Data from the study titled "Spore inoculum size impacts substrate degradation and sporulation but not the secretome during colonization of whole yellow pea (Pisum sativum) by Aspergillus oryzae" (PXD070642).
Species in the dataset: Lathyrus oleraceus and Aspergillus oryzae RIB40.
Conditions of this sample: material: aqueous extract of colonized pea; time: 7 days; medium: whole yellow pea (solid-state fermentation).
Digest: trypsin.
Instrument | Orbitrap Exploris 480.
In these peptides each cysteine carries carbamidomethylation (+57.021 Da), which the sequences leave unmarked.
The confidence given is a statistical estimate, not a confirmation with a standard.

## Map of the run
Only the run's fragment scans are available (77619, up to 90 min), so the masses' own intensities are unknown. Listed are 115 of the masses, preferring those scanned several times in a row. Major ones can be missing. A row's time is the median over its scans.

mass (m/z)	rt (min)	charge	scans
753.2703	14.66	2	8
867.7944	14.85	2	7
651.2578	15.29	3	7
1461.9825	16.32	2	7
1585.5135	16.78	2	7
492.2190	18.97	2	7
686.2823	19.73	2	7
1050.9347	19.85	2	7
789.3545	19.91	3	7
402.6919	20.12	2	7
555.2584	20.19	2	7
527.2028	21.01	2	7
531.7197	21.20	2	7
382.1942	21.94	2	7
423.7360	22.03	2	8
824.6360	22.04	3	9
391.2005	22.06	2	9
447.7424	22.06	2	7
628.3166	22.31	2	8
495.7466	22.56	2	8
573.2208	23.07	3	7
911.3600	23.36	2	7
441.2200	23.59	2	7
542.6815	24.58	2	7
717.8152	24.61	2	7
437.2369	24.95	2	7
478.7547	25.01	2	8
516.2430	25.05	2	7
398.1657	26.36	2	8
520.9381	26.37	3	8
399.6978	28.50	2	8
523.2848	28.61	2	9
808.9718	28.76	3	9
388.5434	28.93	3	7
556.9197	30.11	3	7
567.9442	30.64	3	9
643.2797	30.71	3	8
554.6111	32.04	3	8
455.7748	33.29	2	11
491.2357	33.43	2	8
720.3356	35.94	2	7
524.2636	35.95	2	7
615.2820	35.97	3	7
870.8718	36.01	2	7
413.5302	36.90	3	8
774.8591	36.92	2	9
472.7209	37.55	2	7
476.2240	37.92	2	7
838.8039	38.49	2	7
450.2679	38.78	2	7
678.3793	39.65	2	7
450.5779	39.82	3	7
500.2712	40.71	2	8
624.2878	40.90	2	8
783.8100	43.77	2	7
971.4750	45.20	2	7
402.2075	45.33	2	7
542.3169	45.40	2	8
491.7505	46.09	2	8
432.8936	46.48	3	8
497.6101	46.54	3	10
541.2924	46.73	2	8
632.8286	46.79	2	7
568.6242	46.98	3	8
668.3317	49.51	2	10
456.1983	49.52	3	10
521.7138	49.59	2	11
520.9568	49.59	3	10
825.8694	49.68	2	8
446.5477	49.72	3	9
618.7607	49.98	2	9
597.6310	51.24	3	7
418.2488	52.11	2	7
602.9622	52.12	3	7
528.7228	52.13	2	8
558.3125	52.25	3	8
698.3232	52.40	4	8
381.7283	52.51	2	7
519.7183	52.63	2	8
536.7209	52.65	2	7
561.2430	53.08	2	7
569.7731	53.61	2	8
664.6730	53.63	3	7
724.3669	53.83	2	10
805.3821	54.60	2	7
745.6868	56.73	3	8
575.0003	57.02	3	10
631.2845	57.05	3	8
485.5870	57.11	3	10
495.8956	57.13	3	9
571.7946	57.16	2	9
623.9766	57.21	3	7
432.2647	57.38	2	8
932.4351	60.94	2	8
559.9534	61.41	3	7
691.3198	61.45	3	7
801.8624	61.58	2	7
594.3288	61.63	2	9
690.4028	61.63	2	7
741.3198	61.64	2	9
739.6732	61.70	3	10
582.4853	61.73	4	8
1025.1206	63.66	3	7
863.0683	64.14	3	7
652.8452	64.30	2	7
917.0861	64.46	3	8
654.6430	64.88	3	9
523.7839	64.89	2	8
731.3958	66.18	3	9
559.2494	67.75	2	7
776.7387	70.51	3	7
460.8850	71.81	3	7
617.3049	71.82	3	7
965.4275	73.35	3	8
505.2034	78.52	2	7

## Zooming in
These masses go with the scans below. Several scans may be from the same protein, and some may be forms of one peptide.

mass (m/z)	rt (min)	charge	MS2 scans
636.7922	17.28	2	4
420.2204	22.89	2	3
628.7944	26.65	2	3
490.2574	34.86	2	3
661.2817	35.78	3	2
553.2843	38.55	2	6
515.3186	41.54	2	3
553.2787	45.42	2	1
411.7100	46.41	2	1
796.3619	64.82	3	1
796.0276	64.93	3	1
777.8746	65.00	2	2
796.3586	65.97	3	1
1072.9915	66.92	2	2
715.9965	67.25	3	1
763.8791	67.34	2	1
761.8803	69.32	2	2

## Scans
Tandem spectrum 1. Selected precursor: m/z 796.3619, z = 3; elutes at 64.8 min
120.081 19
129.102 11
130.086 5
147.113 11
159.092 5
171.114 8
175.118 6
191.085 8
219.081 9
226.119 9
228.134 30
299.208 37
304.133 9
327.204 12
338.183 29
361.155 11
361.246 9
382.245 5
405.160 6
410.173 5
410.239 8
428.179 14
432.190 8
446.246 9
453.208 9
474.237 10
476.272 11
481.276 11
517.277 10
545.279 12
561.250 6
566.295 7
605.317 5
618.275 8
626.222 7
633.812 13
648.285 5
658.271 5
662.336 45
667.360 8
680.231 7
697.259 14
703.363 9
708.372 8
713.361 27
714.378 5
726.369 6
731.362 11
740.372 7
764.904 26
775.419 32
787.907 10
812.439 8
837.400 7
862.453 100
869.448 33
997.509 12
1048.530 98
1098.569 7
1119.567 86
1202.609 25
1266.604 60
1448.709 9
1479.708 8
Peaks accounted for:
120.08 F immonium
175.12 y(1)
338.18 y(2)
453.21 y(3)
566.30 y(4)
626.22 b(7)-NH3
697.26 b(8)-NH3
713.36 y(5)
812.44 y(6)
869.45 y(7)
997.51 y(8)
1098.57 y(9)
Sequence: DANNGNGAPQSDFTQGVFIDYR with an M+1 precursor (confidence 0.65) / DANNGN(+0.98)GAPQSDFTQGVFIDYR (confidence 0.10) / DANN(+0.98)GNGAPQSDFTQGVFIDYR (confidence 0.10)
A deamidated peptide is hard to tell from a heavier isotope of the unmodified one.

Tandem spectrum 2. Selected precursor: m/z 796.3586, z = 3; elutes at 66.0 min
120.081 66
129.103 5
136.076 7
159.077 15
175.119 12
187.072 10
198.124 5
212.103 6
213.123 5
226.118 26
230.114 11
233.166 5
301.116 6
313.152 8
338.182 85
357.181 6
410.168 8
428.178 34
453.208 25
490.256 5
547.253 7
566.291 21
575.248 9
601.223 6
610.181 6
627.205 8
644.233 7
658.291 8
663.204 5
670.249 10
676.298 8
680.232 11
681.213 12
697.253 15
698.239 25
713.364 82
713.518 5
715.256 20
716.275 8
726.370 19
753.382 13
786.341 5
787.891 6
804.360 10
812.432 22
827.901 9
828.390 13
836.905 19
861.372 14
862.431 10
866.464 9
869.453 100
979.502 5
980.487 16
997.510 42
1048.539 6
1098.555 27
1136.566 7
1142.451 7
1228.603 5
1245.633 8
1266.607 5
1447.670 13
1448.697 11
Peaks accounted for:
120.08 F immonium
136.08 Y immonium
159.08 a(2)
175.12 y(1)
187.07 b(2)
198.12 int(PQ-CO)
212.10 int(TQ-H2O)
226.12 int(PQ)
230.11 int(TQ)
301.12 b(3)
313.15 int(PQS)
338.18 y(2)
357.18 y(5)++
428.18 int(PQSD)
453.21 y(3)
490.26 y(8)-H2O++
566.29 y(4)
575.25 int(PQSDF)
627.21 b(7)-NH3
644.23 b(7)
676.30 int(PQSDFT)
697.25 b(8)-H2O
698.24 b(8)-NH3
713.36 y(5)
715.26 b(8)
812.43 y(6)
827.90 y(14)-H2O++
828.39 y(14)-NH3++
836.91 y(14)++
869.45 y(7)
979.50 y(8)-H2O
980.49 y(8)-NH3
997.51 y(8)
1098.56 y(9)
1142.45 b(12)
1228.60 y(10)-NH3
1245.63 y(10)
1447.67 y(12)
Sequence: DANN(+0.98)GNGAPQSDFTQGVFIDYR (confidence 0.65) / DANNGN(+0.98)GAPQSDFTQGVFIDYR (confidence 0.25)
Too few site-determining ions to place the modification firmly.

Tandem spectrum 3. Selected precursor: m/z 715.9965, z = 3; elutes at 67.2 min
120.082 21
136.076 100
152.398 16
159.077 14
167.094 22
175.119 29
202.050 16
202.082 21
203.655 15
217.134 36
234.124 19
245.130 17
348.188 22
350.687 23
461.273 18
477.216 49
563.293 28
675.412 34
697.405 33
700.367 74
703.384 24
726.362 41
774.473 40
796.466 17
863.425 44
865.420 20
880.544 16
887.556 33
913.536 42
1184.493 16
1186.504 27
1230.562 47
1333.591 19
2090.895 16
Peaks accounted for:
120.08 F immonium
136.08 Y immonium
175.12 y(1)
234.12 a(2)
350.69 y(6)++
563.29 y(9)++
700.37 y(6)
863.43 y(7)
Sequence: NFGEIGDASEYVYPEGLER with an M+1 precursor (confidence 0.55)

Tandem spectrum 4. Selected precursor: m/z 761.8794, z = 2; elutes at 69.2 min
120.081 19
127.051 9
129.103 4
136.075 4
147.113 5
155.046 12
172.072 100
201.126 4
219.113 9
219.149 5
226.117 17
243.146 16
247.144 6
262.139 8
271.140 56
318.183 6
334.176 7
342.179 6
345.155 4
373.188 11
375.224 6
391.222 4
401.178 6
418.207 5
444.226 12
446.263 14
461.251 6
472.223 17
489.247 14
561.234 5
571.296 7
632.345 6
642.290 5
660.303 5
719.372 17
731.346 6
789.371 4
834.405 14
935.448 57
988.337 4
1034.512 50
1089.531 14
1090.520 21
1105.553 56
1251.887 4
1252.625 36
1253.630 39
Peaks accounted for:
120.08 F immonium
129.10 y(1)-H2O
147.11 y(1)
155.05 b(2)-NH3
172.07 b(2)
219.11 int(FA)
219.15 int(VF-CO)
243.15 a(3)
247.14 int(VF)
262.14 y(2)
271.14 b(3)
318.18 int(VFA)
345.16 int(SWA)
375.22 y(3)
401.18 b(4)-NH3
418.21 b(4)
446.26 y(4)
461.25 a(5)
472.22 b(5)-NH3
489.25 b(5)
632.35 y(5)
719.37 y(6)
834.41 y(7)
935.45 y(8)
1034.51 y(9)
1105.55 y(10)
1252.63 y(11)
1253.63 y(11) isotope
Sequence: GNVFAVTDSWALDK (confidence 0.99)

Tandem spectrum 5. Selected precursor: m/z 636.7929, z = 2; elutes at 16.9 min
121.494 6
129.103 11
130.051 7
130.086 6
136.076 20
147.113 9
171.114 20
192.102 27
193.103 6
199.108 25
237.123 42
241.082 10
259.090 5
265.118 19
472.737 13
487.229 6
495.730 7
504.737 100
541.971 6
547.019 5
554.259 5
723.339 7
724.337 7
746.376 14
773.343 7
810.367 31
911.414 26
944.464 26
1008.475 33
Peaks accounted for:
129.10 y(1)-H2O
130.09 y(1)-NH3
136.08 Y immonium
147.11 y(1)
171.11 int(TP-CO)
199.11 int(TP)
237.12 a(2)
265.12 b(2)
472.74 y(10)-CH4SO++
495.73 y(10)-H2O++
504.74 y(10)++
723.34 y(7)
810.37 y(8)
911.41 y(9)
944.46 y(10)-CH4SO
1008.48 y(10)
Sequence: YTPTSGM(+15.99)TEAAK (confidence 0.90)

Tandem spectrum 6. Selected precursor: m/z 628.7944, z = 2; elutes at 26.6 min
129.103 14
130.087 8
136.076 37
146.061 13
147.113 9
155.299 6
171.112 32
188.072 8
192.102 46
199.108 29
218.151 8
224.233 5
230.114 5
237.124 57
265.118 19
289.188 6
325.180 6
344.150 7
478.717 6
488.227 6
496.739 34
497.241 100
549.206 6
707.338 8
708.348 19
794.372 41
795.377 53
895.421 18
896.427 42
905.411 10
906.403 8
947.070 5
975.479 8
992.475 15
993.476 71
Against scan 5, the neutral mass is about 16.00 Da lighter. Recurring here: that scan's b(2) and y(1). Moved by the same mass, divided by the ion's charge: scan 5's y(7) to 707.34, y(8) to 794.37, y(9) to 895.42, y(10) to 992.48, y(10)++ to 496.74.
Peaks accounted for:
129.10 y(1)-H2O
130.09 y(1)-NH3
136.08 Y immonium
147.11 y(1)
218.15 y(2)
237.12 a(2)
265.12 b(2)
289.19 y(3)
488.23 y(10)-NH3++
496.74 y(10)++
707.34 y(7)
794.37 y(8)
895.42 y(9)
992.48 y(10)
Sequence: YTPTSGMTEAAK (confidence 0.99)

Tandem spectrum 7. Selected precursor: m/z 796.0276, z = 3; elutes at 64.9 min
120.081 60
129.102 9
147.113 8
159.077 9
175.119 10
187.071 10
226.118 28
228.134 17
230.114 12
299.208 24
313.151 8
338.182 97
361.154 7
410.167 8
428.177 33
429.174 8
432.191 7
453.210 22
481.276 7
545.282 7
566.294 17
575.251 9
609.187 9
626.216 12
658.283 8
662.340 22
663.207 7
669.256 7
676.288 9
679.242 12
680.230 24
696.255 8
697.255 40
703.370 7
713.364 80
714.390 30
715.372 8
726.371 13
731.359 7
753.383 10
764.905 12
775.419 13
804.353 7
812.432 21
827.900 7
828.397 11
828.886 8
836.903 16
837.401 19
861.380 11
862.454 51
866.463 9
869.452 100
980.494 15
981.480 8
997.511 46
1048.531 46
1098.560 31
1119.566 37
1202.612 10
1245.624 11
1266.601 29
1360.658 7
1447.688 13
Peaks accounted for:
120.08 F immonium
159.08 a(2)
175.12 y(1)
187.07 b(2)
226.12 int(PQ)
230.11 int(TQ)
313.15 int(PQS)
338.18 y(2)
428.18 int(PQSD)
453.21 y(3)
566.29 y(4)
575.25 int(PQSDF)
626.22 b(7)-NH3
697.26 b(8)-NH3
713.36 y(5)
812.43 y(6)
827.90 y(14)-H2O++
828.40 y(14)-NH3++
836.90 y(14)++
837.40 y(14)++ isotope
869.45 y(7)
980.49 y(8)-NH3
997.51 y(8)
1098.56 y(9)
1245.62 y(10)
1360.66 y(11)
1447.69 y(12)
Sequence: DANNGNGAPQSDFTQGVFIDYR (confidence 0.99)
Likely also present: LGGVM(+15.99)AWSLGEDTLK [z=2] - y(1) 147.11, b(3) 228.13, y(6) 662.34, b(7) 731.36, y(7) 775.42, y(8) 862.45, y(9) 1048.53, y(10) 1119.57, y(11) 1266.60

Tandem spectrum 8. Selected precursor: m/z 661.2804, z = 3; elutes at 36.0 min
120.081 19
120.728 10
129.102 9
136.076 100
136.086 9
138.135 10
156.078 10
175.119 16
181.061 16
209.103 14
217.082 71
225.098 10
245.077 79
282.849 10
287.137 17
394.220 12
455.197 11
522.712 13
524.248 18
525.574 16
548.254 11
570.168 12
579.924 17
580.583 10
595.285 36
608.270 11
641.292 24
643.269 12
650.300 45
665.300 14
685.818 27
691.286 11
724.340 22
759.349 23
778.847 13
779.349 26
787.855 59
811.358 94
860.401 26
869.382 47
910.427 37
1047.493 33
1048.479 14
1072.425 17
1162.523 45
Peaks accounted for:
120.08 F immonium
136.08 Y immonium
175.12 y(1)
209.10 int(AH)
217.08 a(2)
245.08 b(2)
287.14 y(2)-NH3
524.25 y(9)++
525.57 y(14)+++
579.92 y(15)+++
595.29 y(5)
641.29 y(11)-H2O++
650.30 y(11)++
685.82 y(12)++
724.34 y(6)
759.35 y(13)++
778.85 y(14)-H2O++
779.35 y(14)-NH3++
787.86 y(14)++
811.36 y(7)
869.38 y(15)++
910.43 y(8)
1047.49 y(9)
1072.43 b(9)
1162.52 y(10)
Sequence: DEYGFAHN(+0.98)HVSEGAYER (confidence 0.98)

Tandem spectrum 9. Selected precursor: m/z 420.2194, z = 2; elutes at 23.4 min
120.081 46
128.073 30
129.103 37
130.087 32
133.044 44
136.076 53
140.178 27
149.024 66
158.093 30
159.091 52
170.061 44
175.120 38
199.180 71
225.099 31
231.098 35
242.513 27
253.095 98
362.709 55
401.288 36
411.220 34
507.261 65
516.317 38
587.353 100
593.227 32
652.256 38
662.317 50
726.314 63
Peaks accounted for:
158.09 y(1)-NH3
175.12 y(1)
225.10 a(2)
253.10 b(2)
362.71 y(6)++
401.29 y(3)
411.22 prec-H2O++
516.32 y(4)
587.35 y(5)
Sequence: DHADLIR (confidence 0.99)

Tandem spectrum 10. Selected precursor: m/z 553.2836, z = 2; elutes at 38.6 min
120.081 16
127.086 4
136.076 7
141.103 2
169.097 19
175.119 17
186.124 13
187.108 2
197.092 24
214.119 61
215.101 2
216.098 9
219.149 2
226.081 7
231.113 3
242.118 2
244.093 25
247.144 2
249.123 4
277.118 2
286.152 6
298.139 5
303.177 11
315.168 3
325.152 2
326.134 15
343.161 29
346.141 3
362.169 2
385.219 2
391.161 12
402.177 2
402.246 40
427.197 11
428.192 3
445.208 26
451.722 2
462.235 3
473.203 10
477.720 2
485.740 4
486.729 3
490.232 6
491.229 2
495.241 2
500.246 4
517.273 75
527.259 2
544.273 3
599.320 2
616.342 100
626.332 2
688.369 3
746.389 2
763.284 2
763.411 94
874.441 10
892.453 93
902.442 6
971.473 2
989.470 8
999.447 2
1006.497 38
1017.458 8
Peaks accounted for:
120.08 F immonium
175.12 y(1)
186.12 a(2)
187.11 int(VD-CO)
197.09 b(2)-NH3
214.12 b(2)
215.10 int(VD)
216.10 int(NE-CO)
219.15 int(FV-CO)
226.08 int(NE-H2O)
244.09 int(NE)
247.14 int(FV)
249.12 int(EF-CO)
277.12 int(EF)
286.15 y(2)-NH3
303.18 y(2)
315.17 a(3)
325.15 b(3)-H2O
326.13 b(3)-NH3
343.16 b(3)
362.17 int(FVD)
385.22 y(3)-NH3
391.16 int(NEF)
402.25 y(3)
462.24 a(4)
473.20 b(4)-NH3
490.23 b(4)
495.24 y(8)-NH3++
500.25 y(4)-NH3
517.27 y(4)
599.32 y(5)-NH3
616.34 y(5)
746.39 y(6)-NH3
763.41 y(6)
874.44 y(7)-H2O
892.45 y(7)
989.47 y(8)-NH3
1006.50 y(8)
Sequence: VNEFVDVQR (confidence 0.99)

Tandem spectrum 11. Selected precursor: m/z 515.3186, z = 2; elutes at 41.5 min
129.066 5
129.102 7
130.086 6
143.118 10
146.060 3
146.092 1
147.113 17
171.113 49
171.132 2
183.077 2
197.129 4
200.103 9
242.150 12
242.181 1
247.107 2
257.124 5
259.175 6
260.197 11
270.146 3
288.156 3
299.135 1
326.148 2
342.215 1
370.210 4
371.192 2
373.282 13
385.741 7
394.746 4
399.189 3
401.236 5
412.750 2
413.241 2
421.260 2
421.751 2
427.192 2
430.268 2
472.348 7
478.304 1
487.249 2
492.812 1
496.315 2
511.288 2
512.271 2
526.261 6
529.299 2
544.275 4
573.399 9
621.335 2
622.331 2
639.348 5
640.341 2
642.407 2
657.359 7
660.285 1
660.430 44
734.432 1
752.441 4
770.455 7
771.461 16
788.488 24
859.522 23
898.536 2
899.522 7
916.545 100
Peaks accounted for:
129.07 int(GA)
129.10 y(1)-H2O
130.09 y(1)-NH3
143.12 a(2)
147.11 y(1)
171.11 b(2)
200.10 int(AQ)
242.15 b(3)
257.12 int(GAQ)
260.20 y(2)
270.15 int(STV-H2O)
288.16 int(STV)
342.22 a(4)
370.21 b(4)
373.28 y(3)
385.74 y(7)-H2O++
394.75 y(7)++
421.26 y(8)-H2O++
421.75 y(8)-NH3++
430.27 y(8)++
472.35 y(4)
573.40 y(5)
639.35 b(7)-H2O
657.36 b(7)
660.43 y(6)
752.44 b(8)-H2O
771.46 y(7)-NH3
788.49 y(7)
859.52 y(8)
898.54 y(9)-H2O
899.52 y(9)-NH3
916.55 y(9)
Sequence: IGAQSTVLLK (confidence 0.99)

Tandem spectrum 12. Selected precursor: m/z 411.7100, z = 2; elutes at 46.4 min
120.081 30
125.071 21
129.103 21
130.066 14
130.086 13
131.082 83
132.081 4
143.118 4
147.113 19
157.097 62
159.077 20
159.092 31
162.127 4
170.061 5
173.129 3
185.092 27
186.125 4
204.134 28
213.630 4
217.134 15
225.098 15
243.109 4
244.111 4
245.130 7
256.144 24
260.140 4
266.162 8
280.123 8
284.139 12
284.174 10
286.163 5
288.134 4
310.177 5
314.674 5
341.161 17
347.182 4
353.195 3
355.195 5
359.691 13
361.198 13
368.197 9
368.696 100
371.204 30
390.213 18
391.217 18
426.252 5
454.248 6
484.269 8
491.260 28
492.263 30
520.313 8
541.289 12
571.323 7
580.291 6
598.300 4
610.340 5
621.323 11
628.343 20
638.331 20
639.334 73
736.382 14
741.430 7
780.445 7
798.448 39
Peaks accounted for:
120.08 F immonium
129.10 y(1)-H2O
130.09 y(1)-NH3
147.11 y(1)
157.10 a(2)
159.09 W immonium
185.09 b(2)
186.13 y(2)-H2O
204.13 y(2)
368.20 y(6)++
390.21 y(3)
491.26 y(4)
638.33 y(5)
Sequence: SPFTWGK (confidence 0.95)

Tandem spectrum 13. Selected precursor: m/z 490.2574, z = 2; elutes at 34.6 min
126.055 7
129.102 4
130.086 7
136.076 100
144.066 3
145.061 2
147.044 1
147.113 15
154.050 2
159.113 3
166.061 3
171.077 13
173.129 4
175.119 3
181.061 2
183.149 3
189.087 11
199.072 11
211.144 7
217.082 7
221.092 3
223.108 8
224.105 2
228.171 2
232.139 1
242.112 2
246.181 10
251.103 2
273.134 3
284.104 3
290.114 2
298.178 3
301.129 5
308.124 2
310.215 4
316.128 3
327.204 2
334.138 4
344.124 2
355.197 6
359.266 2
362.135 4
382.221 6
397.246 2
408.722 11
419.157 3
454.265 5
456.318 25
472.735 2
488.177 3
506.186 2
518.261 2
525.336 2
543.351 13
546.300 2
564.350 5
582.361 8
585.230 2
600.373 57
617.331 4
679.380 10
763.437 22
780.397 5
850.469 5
Peaks accounted for:
129.10 y(1)-H2O
130.09 y(1)-NH3
136.08 Y immonium
145.06 int(GS)
147.11 y(1)
183.15 int(PL-CO)
189.09 a(2)
199.07 b(2)-H2O
211.14 int(PL)
217.08 b(2)
221.09 int(YG)
223.11 int(SY-CO)
224.11 int(GSP-H2O)
228.17 y(2)-H2O
242.11 int(GSP)
246.18 y(2)
251.10 int(SY)
290.11 int(SYG-H2O)
298.18 int(SPL)
308.12 int(SYG)
310.22 int(PLV)
355.20 int(GSPL)
359.27 y(3)
362.14 b(3)-H2O
382.22 y(7)++
397.25 int(SPLV)
419.16 b(4)-H2O
456.32 y(4)
506.19 b(5)-H2O
525.34 y(5)-H2O
543.35 y(5)
582.36 y(6)-H2O
600.37 y(6)
763.44 y(7)
850.47 y(8)
Sequence: ESYGSPLVK (confidence 0.99)

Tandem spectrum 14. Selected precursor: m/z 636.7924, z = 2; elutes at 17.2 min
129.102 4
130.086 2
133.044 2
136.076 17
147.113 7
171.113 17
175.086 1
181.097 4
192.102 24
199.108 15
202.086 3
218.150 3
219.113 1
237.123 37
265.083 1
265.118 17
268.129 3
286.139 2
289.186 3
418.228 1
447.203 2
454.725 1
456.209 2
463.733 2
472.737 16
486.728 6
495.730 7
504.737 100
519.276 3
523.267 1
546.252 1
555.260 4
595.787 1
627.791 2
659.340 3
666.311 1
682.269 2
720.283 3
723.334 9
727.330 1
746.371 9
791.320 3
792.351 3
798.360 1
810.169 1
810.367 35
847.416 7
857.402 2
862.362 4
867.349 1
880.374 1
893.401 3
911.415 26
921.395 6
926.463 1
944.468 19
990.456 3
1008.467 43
The same precursor as scan 5 and at about the same time. Shared peaks include that scan's b(2), y(1), y(7), y(8), y(9), y(10) and y(10)++.
Peaks accounted for:
129.10 y(1)-H2O
130.09 y(1)-NH3
136.08 Y immonium
147.11 y(1)
171.11 int(TP-CO)
181.10 int(TP-H2O)
199.11 int(TP)
218.15 y(2)
237.12 a(2)
265.12 b(2)
268.13 int(PTS-H2O)
286.14 int(PTS)
289.19 y(3)
418.23 y(4)
447.20 y(9)-H2O++
456.21 y(9)++
472.74 y(10)-CH4SO++
495.73 y(10)-H2O++
504.74 y(10)++
519.28 y(5)
546.25 y(11)-H2O++
555.26 y(11)++
627.79 prec-H2O++
659.34 y(7)-CH4SO
666.31 y(6)
723.33 y(7)
746.37 y(8)-CH4SO
792.35 y(8)-H2O
810.37 y(8)
847.42 y(9)-CH4SO
893.40 y(9)-H2O
911.42 y(9)
944.47 y(10)-CH4SO
990.46 y(10)-H2O
1008.47 y(10)
Sequence: YTPTSGM(+15.99)TEAAK (confidence 0.99)

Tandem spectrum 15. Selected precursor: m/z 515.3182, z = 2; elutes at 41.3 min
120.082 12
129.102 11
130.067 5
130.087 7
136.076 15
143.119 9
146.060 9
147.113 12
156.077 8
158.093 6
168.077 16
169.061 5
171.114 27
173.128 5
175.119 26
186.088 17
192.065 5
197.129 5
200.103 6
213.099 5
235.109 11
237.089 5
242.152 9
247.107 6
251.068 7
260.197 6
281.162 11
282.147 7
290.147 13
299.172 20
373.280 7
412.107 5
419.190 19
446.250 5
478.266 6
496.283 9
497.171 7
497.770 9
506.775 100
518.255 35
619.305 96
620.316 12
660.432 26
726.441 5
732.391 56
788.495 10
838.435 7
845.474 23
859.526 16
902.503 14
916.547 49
The same precursor as scan 11 and at about the same time. Shared peaks include that scan's b(3), y(1), y(2), y(3), y(6), y(7), y(8) and y(9).
Peaks accounted for:
129.10 y(1)-H2O
130.09 y(1)-NH3
143.12 a(2)
147.11 y(1)
171.11 b(2)
242.15 b(3)
260.20 y(2)
373.28 y(3)
660.43 y(6)
788.50 y(7)
859.53 y(8)
916.55 y(9)
Sequence: IGAQSTVLLK (confidence 0.99)
Likely also present: QGLLTVEDR [z=2] - y(1) 175.12, b(2) 186.09, y(2) 290.15, b(3) 299.17, y(3) 419.19, y(4) 518.26, y(5) 619.31, y(6) 732.39, y(7) 845.47

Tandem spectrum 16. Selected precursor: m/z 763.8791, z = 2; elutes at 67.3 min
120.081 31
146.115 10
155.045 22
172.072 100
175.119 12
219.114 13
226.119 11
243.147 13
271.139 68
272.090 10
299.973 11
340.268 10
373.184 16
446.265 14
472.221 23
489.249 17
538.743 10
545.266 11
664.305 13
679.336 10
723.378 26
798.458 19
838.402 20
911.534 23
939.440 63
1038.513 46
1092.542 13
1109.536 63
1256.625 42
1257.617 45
Compared with scan 4, the neutral mass is about 4.00 Da heavier. Recurring here: scan 4's b(2), b(3), b(5) and y(4). Shifted by that mass: that scan's y(6) to 723.38, y(7) to 838.40, y(8) to 939.44, y(9) to 1038.51, y(10) to 1109.54.
Peaks accounted for:
120.08 F immonium
155.05 b(2)-NH3
172.07 b(2)
219.11 int(FA)
243.15 a(3)
271.14 b(3)
446.27 y(4)
472.22 b(5)-NH3
489.25 b(5)
723.38 y(6)
838.40 y(7)
939.44 y(8)
1038.51 y(9)
1092.54 y(10)-NH3
1109.54 y(10)
1256.63 y(11)
Sequence: GNVFAVTDSW(+3.99)ALDK (confidence 0.85)

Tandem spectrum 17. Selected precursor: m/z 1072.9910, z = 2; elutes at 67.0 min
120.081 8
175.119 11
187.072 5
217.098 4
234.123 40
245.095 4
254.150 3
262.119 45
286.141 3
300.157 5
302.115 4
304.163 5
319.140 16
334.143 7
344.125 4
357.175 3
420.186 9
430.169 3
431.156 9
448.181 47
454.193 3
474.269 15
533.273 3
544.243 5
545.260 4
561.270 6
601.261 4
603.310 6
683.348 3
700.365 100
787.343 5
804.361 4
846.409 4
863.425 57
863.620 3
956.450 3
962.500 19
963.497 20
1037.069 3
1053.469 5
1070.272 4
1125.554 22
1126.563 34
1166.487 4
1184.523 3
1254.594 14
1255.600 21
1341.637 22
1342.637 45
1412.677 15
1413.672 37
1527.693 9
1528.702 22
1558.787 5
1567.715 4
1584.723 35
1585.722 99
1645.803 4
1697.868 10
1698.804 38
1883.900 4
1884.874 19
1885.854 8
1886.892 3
Peaks accounted for:
120.08 F immonium
175.12 y(1)
187.07 int(GE)
234.12 a(2)
245.10 b(2)-NH3
262.12 b(2)
286.14 int(IGD)
300.16 int(GEI)
302.12 b(3)-NH3
304.16 y(2)
319.14 b(3)
334.14 int(FGE)
357.18 int(GEIG)
420.19 a(4)
430.17 b(4)-H2O
431.16 b(4)-NH3
448.18 b(4)
474.27 y(4)
533.27 a(5)
544.24 b(5)-NH3
561.27 b(5)
601.26 b(6)-NH3
603.31 y(5)
683.35 y(6)-NH3
700.37 y(6)
804.36 b(8)
846.41 y(7)-NH3
863.43 y(7)
962.50 y(8)
963.50 y(8) isotope
1125.55 y(9)
1166.49 b(11)-NH3
1254.59 y(10)
1255.60 y(10) isotope
1341.64 y(11)
1412.68 y(12)
1527.69 y(13)
1567.72 y(14)-NH3
1584.72 y(14)
1883.90 y(17)
Sequence: NFGEIGDASEYVYPEGLER (confidence 0.99)

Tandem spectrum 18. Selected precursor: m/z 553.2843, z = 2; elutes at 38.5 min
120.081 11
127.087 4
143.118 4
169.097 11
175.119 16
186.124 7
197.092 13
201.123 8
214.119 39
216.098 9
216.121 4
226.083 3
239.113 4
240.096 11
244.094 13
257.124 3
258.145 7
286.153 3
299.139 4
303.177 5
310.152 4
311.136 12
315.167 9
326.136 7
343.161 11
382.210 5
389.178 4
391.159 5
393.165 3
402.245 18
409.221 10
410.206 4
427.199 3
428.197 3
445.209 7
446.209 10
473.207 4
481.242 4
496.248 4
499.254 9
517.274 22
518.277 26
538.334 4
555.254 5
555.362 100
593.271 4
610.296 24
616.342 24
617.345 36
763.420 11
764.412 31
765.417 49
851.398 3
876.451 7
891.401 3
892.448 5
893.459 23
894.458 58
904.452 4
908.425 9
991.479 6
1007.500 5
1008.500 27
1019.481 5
Same precursor as scan 10 and at about the same time. The peaks in common include that scan's b(2), b(3), y(1), y(2), y(3), y(4), y(5) and y(7).
Peaks accounted for:
120.08 F immonium
175.12 y(1)
186.12 a(2)
197.09 b(2)-NH3
214.12 b(2)
286.15 y(2)-NH3
303.18 y(2)
315.17 a(3)
326.14 b(3)-NH3
343.16 b(3)
382.21 y(6)++
391.16 int(NEF)
402.25 y(3)
473.21 b(4)-NH3
517.27 y(4)
616.34 y(5)
892.45 y(7)
Sequence: VNEFVDVQR (confidence 0.99)

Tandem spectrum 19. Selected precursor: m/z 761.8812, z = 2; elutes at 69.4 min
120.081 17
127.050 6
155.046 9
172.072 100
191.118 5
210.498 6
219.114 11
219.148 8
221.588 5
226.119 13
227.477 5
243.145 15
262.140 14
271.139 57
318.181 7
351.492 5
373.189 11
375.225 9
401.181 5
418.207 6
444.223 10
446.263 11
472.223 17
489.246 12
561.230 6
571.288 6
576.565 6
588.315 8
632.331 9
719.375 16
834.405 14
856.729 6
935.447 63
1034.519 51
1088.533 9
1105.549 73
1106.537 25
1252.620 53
Same precursor as scan 4 and at about the same time. The peaks in common include scan 4's y(4), y(5), y(6), y(7), y(8), y(9), y(10) and y(11).
Peaks accounted for:
120.08 F immonium
155.05 b(2)-NH3
172.07 b(2)
191.12 int(FA-CO)
219.11 int(FA)
243.15 a(3)
262.14 y(2)
271.14 b(3)
318.18 int(VFA)
375.23 y(3)
401.18 b(4)-NH3
418.21 b(4)
446.26 y(4)
472.22 b(5)-NH3
489.25 b(5)
571.29 b(6)-NH3
588.32 b(6)
632.33 y(5)
719.38 y(6)
834.41 y(7)
935.45 y(8)
1034.52 y(9)
1088.53 y(10)-NH3
1105.55 y(10)
1252.62 y(11)
Sequence: GNVFAVTDSWALDK (confidence 0.99)

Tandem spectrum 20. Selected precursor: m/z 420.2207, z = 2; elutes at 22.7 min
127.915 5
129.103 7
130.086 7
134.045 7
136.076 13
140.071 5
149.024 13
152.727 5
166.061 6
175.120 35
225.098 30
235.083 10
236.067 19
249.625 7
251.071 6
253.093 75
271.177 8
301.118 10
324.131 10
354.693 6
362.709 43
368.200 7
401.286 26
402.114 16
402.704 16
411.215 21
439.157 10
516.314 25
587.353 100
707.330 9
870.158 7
The same precursor as scan 9. Shared peaks include scan 9's b(2), y(1), y(3), y(4), y(5) and y(6)++.
Peaks accounted for:
175.12 y(1)
225.10 a(2)
235.08 b(2)-H2O
253.09 b(2)
271.18 y(2)-NH3
324.13 b(3)
362.71 y(6)++
401.29 y(3)
411.22 prec-H2O++
439.16 b(4)
516.31 y(4)
587.35 y(5)
Sequence: DHADLIR (confidence 0.99)

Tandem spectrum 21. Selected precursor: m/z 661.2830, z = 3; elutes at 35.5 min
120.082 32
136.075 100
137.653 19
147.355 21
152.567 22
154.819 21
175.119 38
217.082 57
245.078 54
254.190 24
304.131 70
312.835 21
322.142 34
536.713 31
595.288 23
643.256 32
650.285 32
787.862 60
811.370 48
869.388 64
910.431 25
The same precursor as scan 8 and at about the same time. Recurring here: scan 8's b(2), y(1), y(5), y(7), y(8), y(11)++, y(14)++ and y(15)++.
Peaks accounted for:
120.08 F immonium
136.08 Y immonium
175.12 y(1)
217.08 a(2)
245.08 b(2)
536.71 b(9)++
595.29 y(5)
650.29 y(11)++
787.86 y(14)++
811.37 y(7)
869.39 y(15)++
910.43 y(8)
Sequence: DEYGFAHN(+0.98)HVSEGAYER (confidence 0.85)

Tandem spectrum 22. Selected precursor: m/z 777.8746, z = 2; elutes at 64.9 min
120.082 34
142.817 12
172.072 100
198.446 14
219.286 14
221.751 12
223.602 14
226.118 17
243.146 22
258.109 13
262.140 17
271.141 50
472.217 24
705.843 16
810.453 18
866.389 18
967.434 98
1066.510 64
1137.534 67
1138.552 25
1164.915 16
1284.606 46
Compared with scan 19, the neutral mass is about 31.99 Da heavier. Shared peaks include that scan's b(2), b(3) and y(2). Moved by the same mass: that scan's y(7) to 866.39, y(8) to 967.43, y(9) to 1066.51, y(10) to 1137.53, y(11) to 1284.61.
Peaks accounted for:
120.08 F immonium
172.07 b(2)
243.15 a(3)
262.14 y(2)
271.14 b(3)
472.22 b(5)-NH3
866.39 y(7)
967.43 y(8)
1066.51 y(9)
1137.53 y(10)
1284.61 y(11)
Sequence: GNVFAVTDSW(+31.99)ALDK (confidence 0.85)

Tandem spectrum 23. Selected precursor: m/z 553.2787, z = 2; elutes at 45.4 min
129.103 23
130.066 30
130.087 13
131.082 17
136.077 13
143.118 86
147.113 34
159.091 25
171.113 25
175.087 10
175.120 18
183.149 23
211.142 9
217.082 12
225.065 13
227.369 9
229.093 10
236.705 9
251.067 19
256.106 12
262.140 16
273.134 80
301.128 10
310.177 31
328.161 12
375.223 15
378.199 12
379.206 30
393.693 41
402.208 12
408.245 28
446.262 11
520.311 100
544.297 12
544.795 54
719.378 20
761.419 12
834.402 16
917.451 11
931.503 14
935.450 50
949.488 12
Compared with scan 4, this peptide measures about 417.20 Da lighter. Shared peaks include that scan's y(1), y(2), y(3), y(4), y(6), y(7) and y(8).
Peaks accounted for:
129.10 y(1)-H2O
130.09 y(1)-NH3
143.12 a(2)
147.11 y(1)
159.09 W immonium
171.11 b(2)
262.14 y(2)
375.22 y(3)
446.26 y(4)
719.38 y(6)
834.40 y(7)
935.45 y(8)
Sequence: AVTDSWALDK (confidence 0.99)

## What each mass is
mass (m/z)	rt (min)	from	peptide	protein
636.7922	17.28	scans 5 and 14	YTPTSGM(+15.99)TEAAK	bglA
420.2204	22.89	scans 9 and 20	DHADLIR	bglA
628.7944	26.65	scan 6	YTPTSGMTEAAK	bglA
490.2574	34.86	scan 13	ESYGSPLVK	bglA
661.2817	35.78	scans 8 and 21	DEYGFAHN(+0.98)HVSEGAYER	bglA
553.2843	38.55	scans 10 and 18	VNEFVDVQR	bglA
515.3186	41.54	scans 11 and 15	IGAQSTVLLK	bglA
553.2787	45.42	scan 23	AVTDSWALDK	bglA
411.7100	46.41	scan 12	SPFTWGK	bglA
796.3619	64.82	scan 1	DANNGNGAPQSDFTQGVFIDYR with an M+1 precursor (uncertain)	bglA
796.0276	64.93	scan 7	DANNGNGAPQSDFTQGVFIDYR	bglA
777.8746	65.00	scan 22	GNVFAVTDSW(+31.99)ALDK	bglA
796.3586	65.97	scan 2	DANN(+0.98)GNGAPQSDFTQGVFIDYR (site uncertain)	bglA
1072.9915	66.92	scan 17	NFGEIGDASEYVYPEGLER	bglA
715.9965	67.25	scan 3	NFGEIGDASEYVYPEGLER with an M+1 precursor (uncertain)	bglA, if the peptide is right
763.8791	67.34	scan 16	GNVFAVTDSW(+3.99)ALDK	bglA
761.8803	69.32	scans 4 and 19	GNVFAVTDSWALDK	bglA

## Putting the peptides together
- Scans 1, 2, 4, 5, 6, 7, 8, 9, 10, 11, 12, 13, 14, 15, 16, 17, 18, 19, 20, 21, 22 and 23: 11 peptides of Probable beta-glucosidase A (bglA, Q2UUD6). These scans cover residues 362-394, 396-405, 476-489, 597-603, 606-636 and 673-703 of its 861 residues. Scan 3 may belong here too.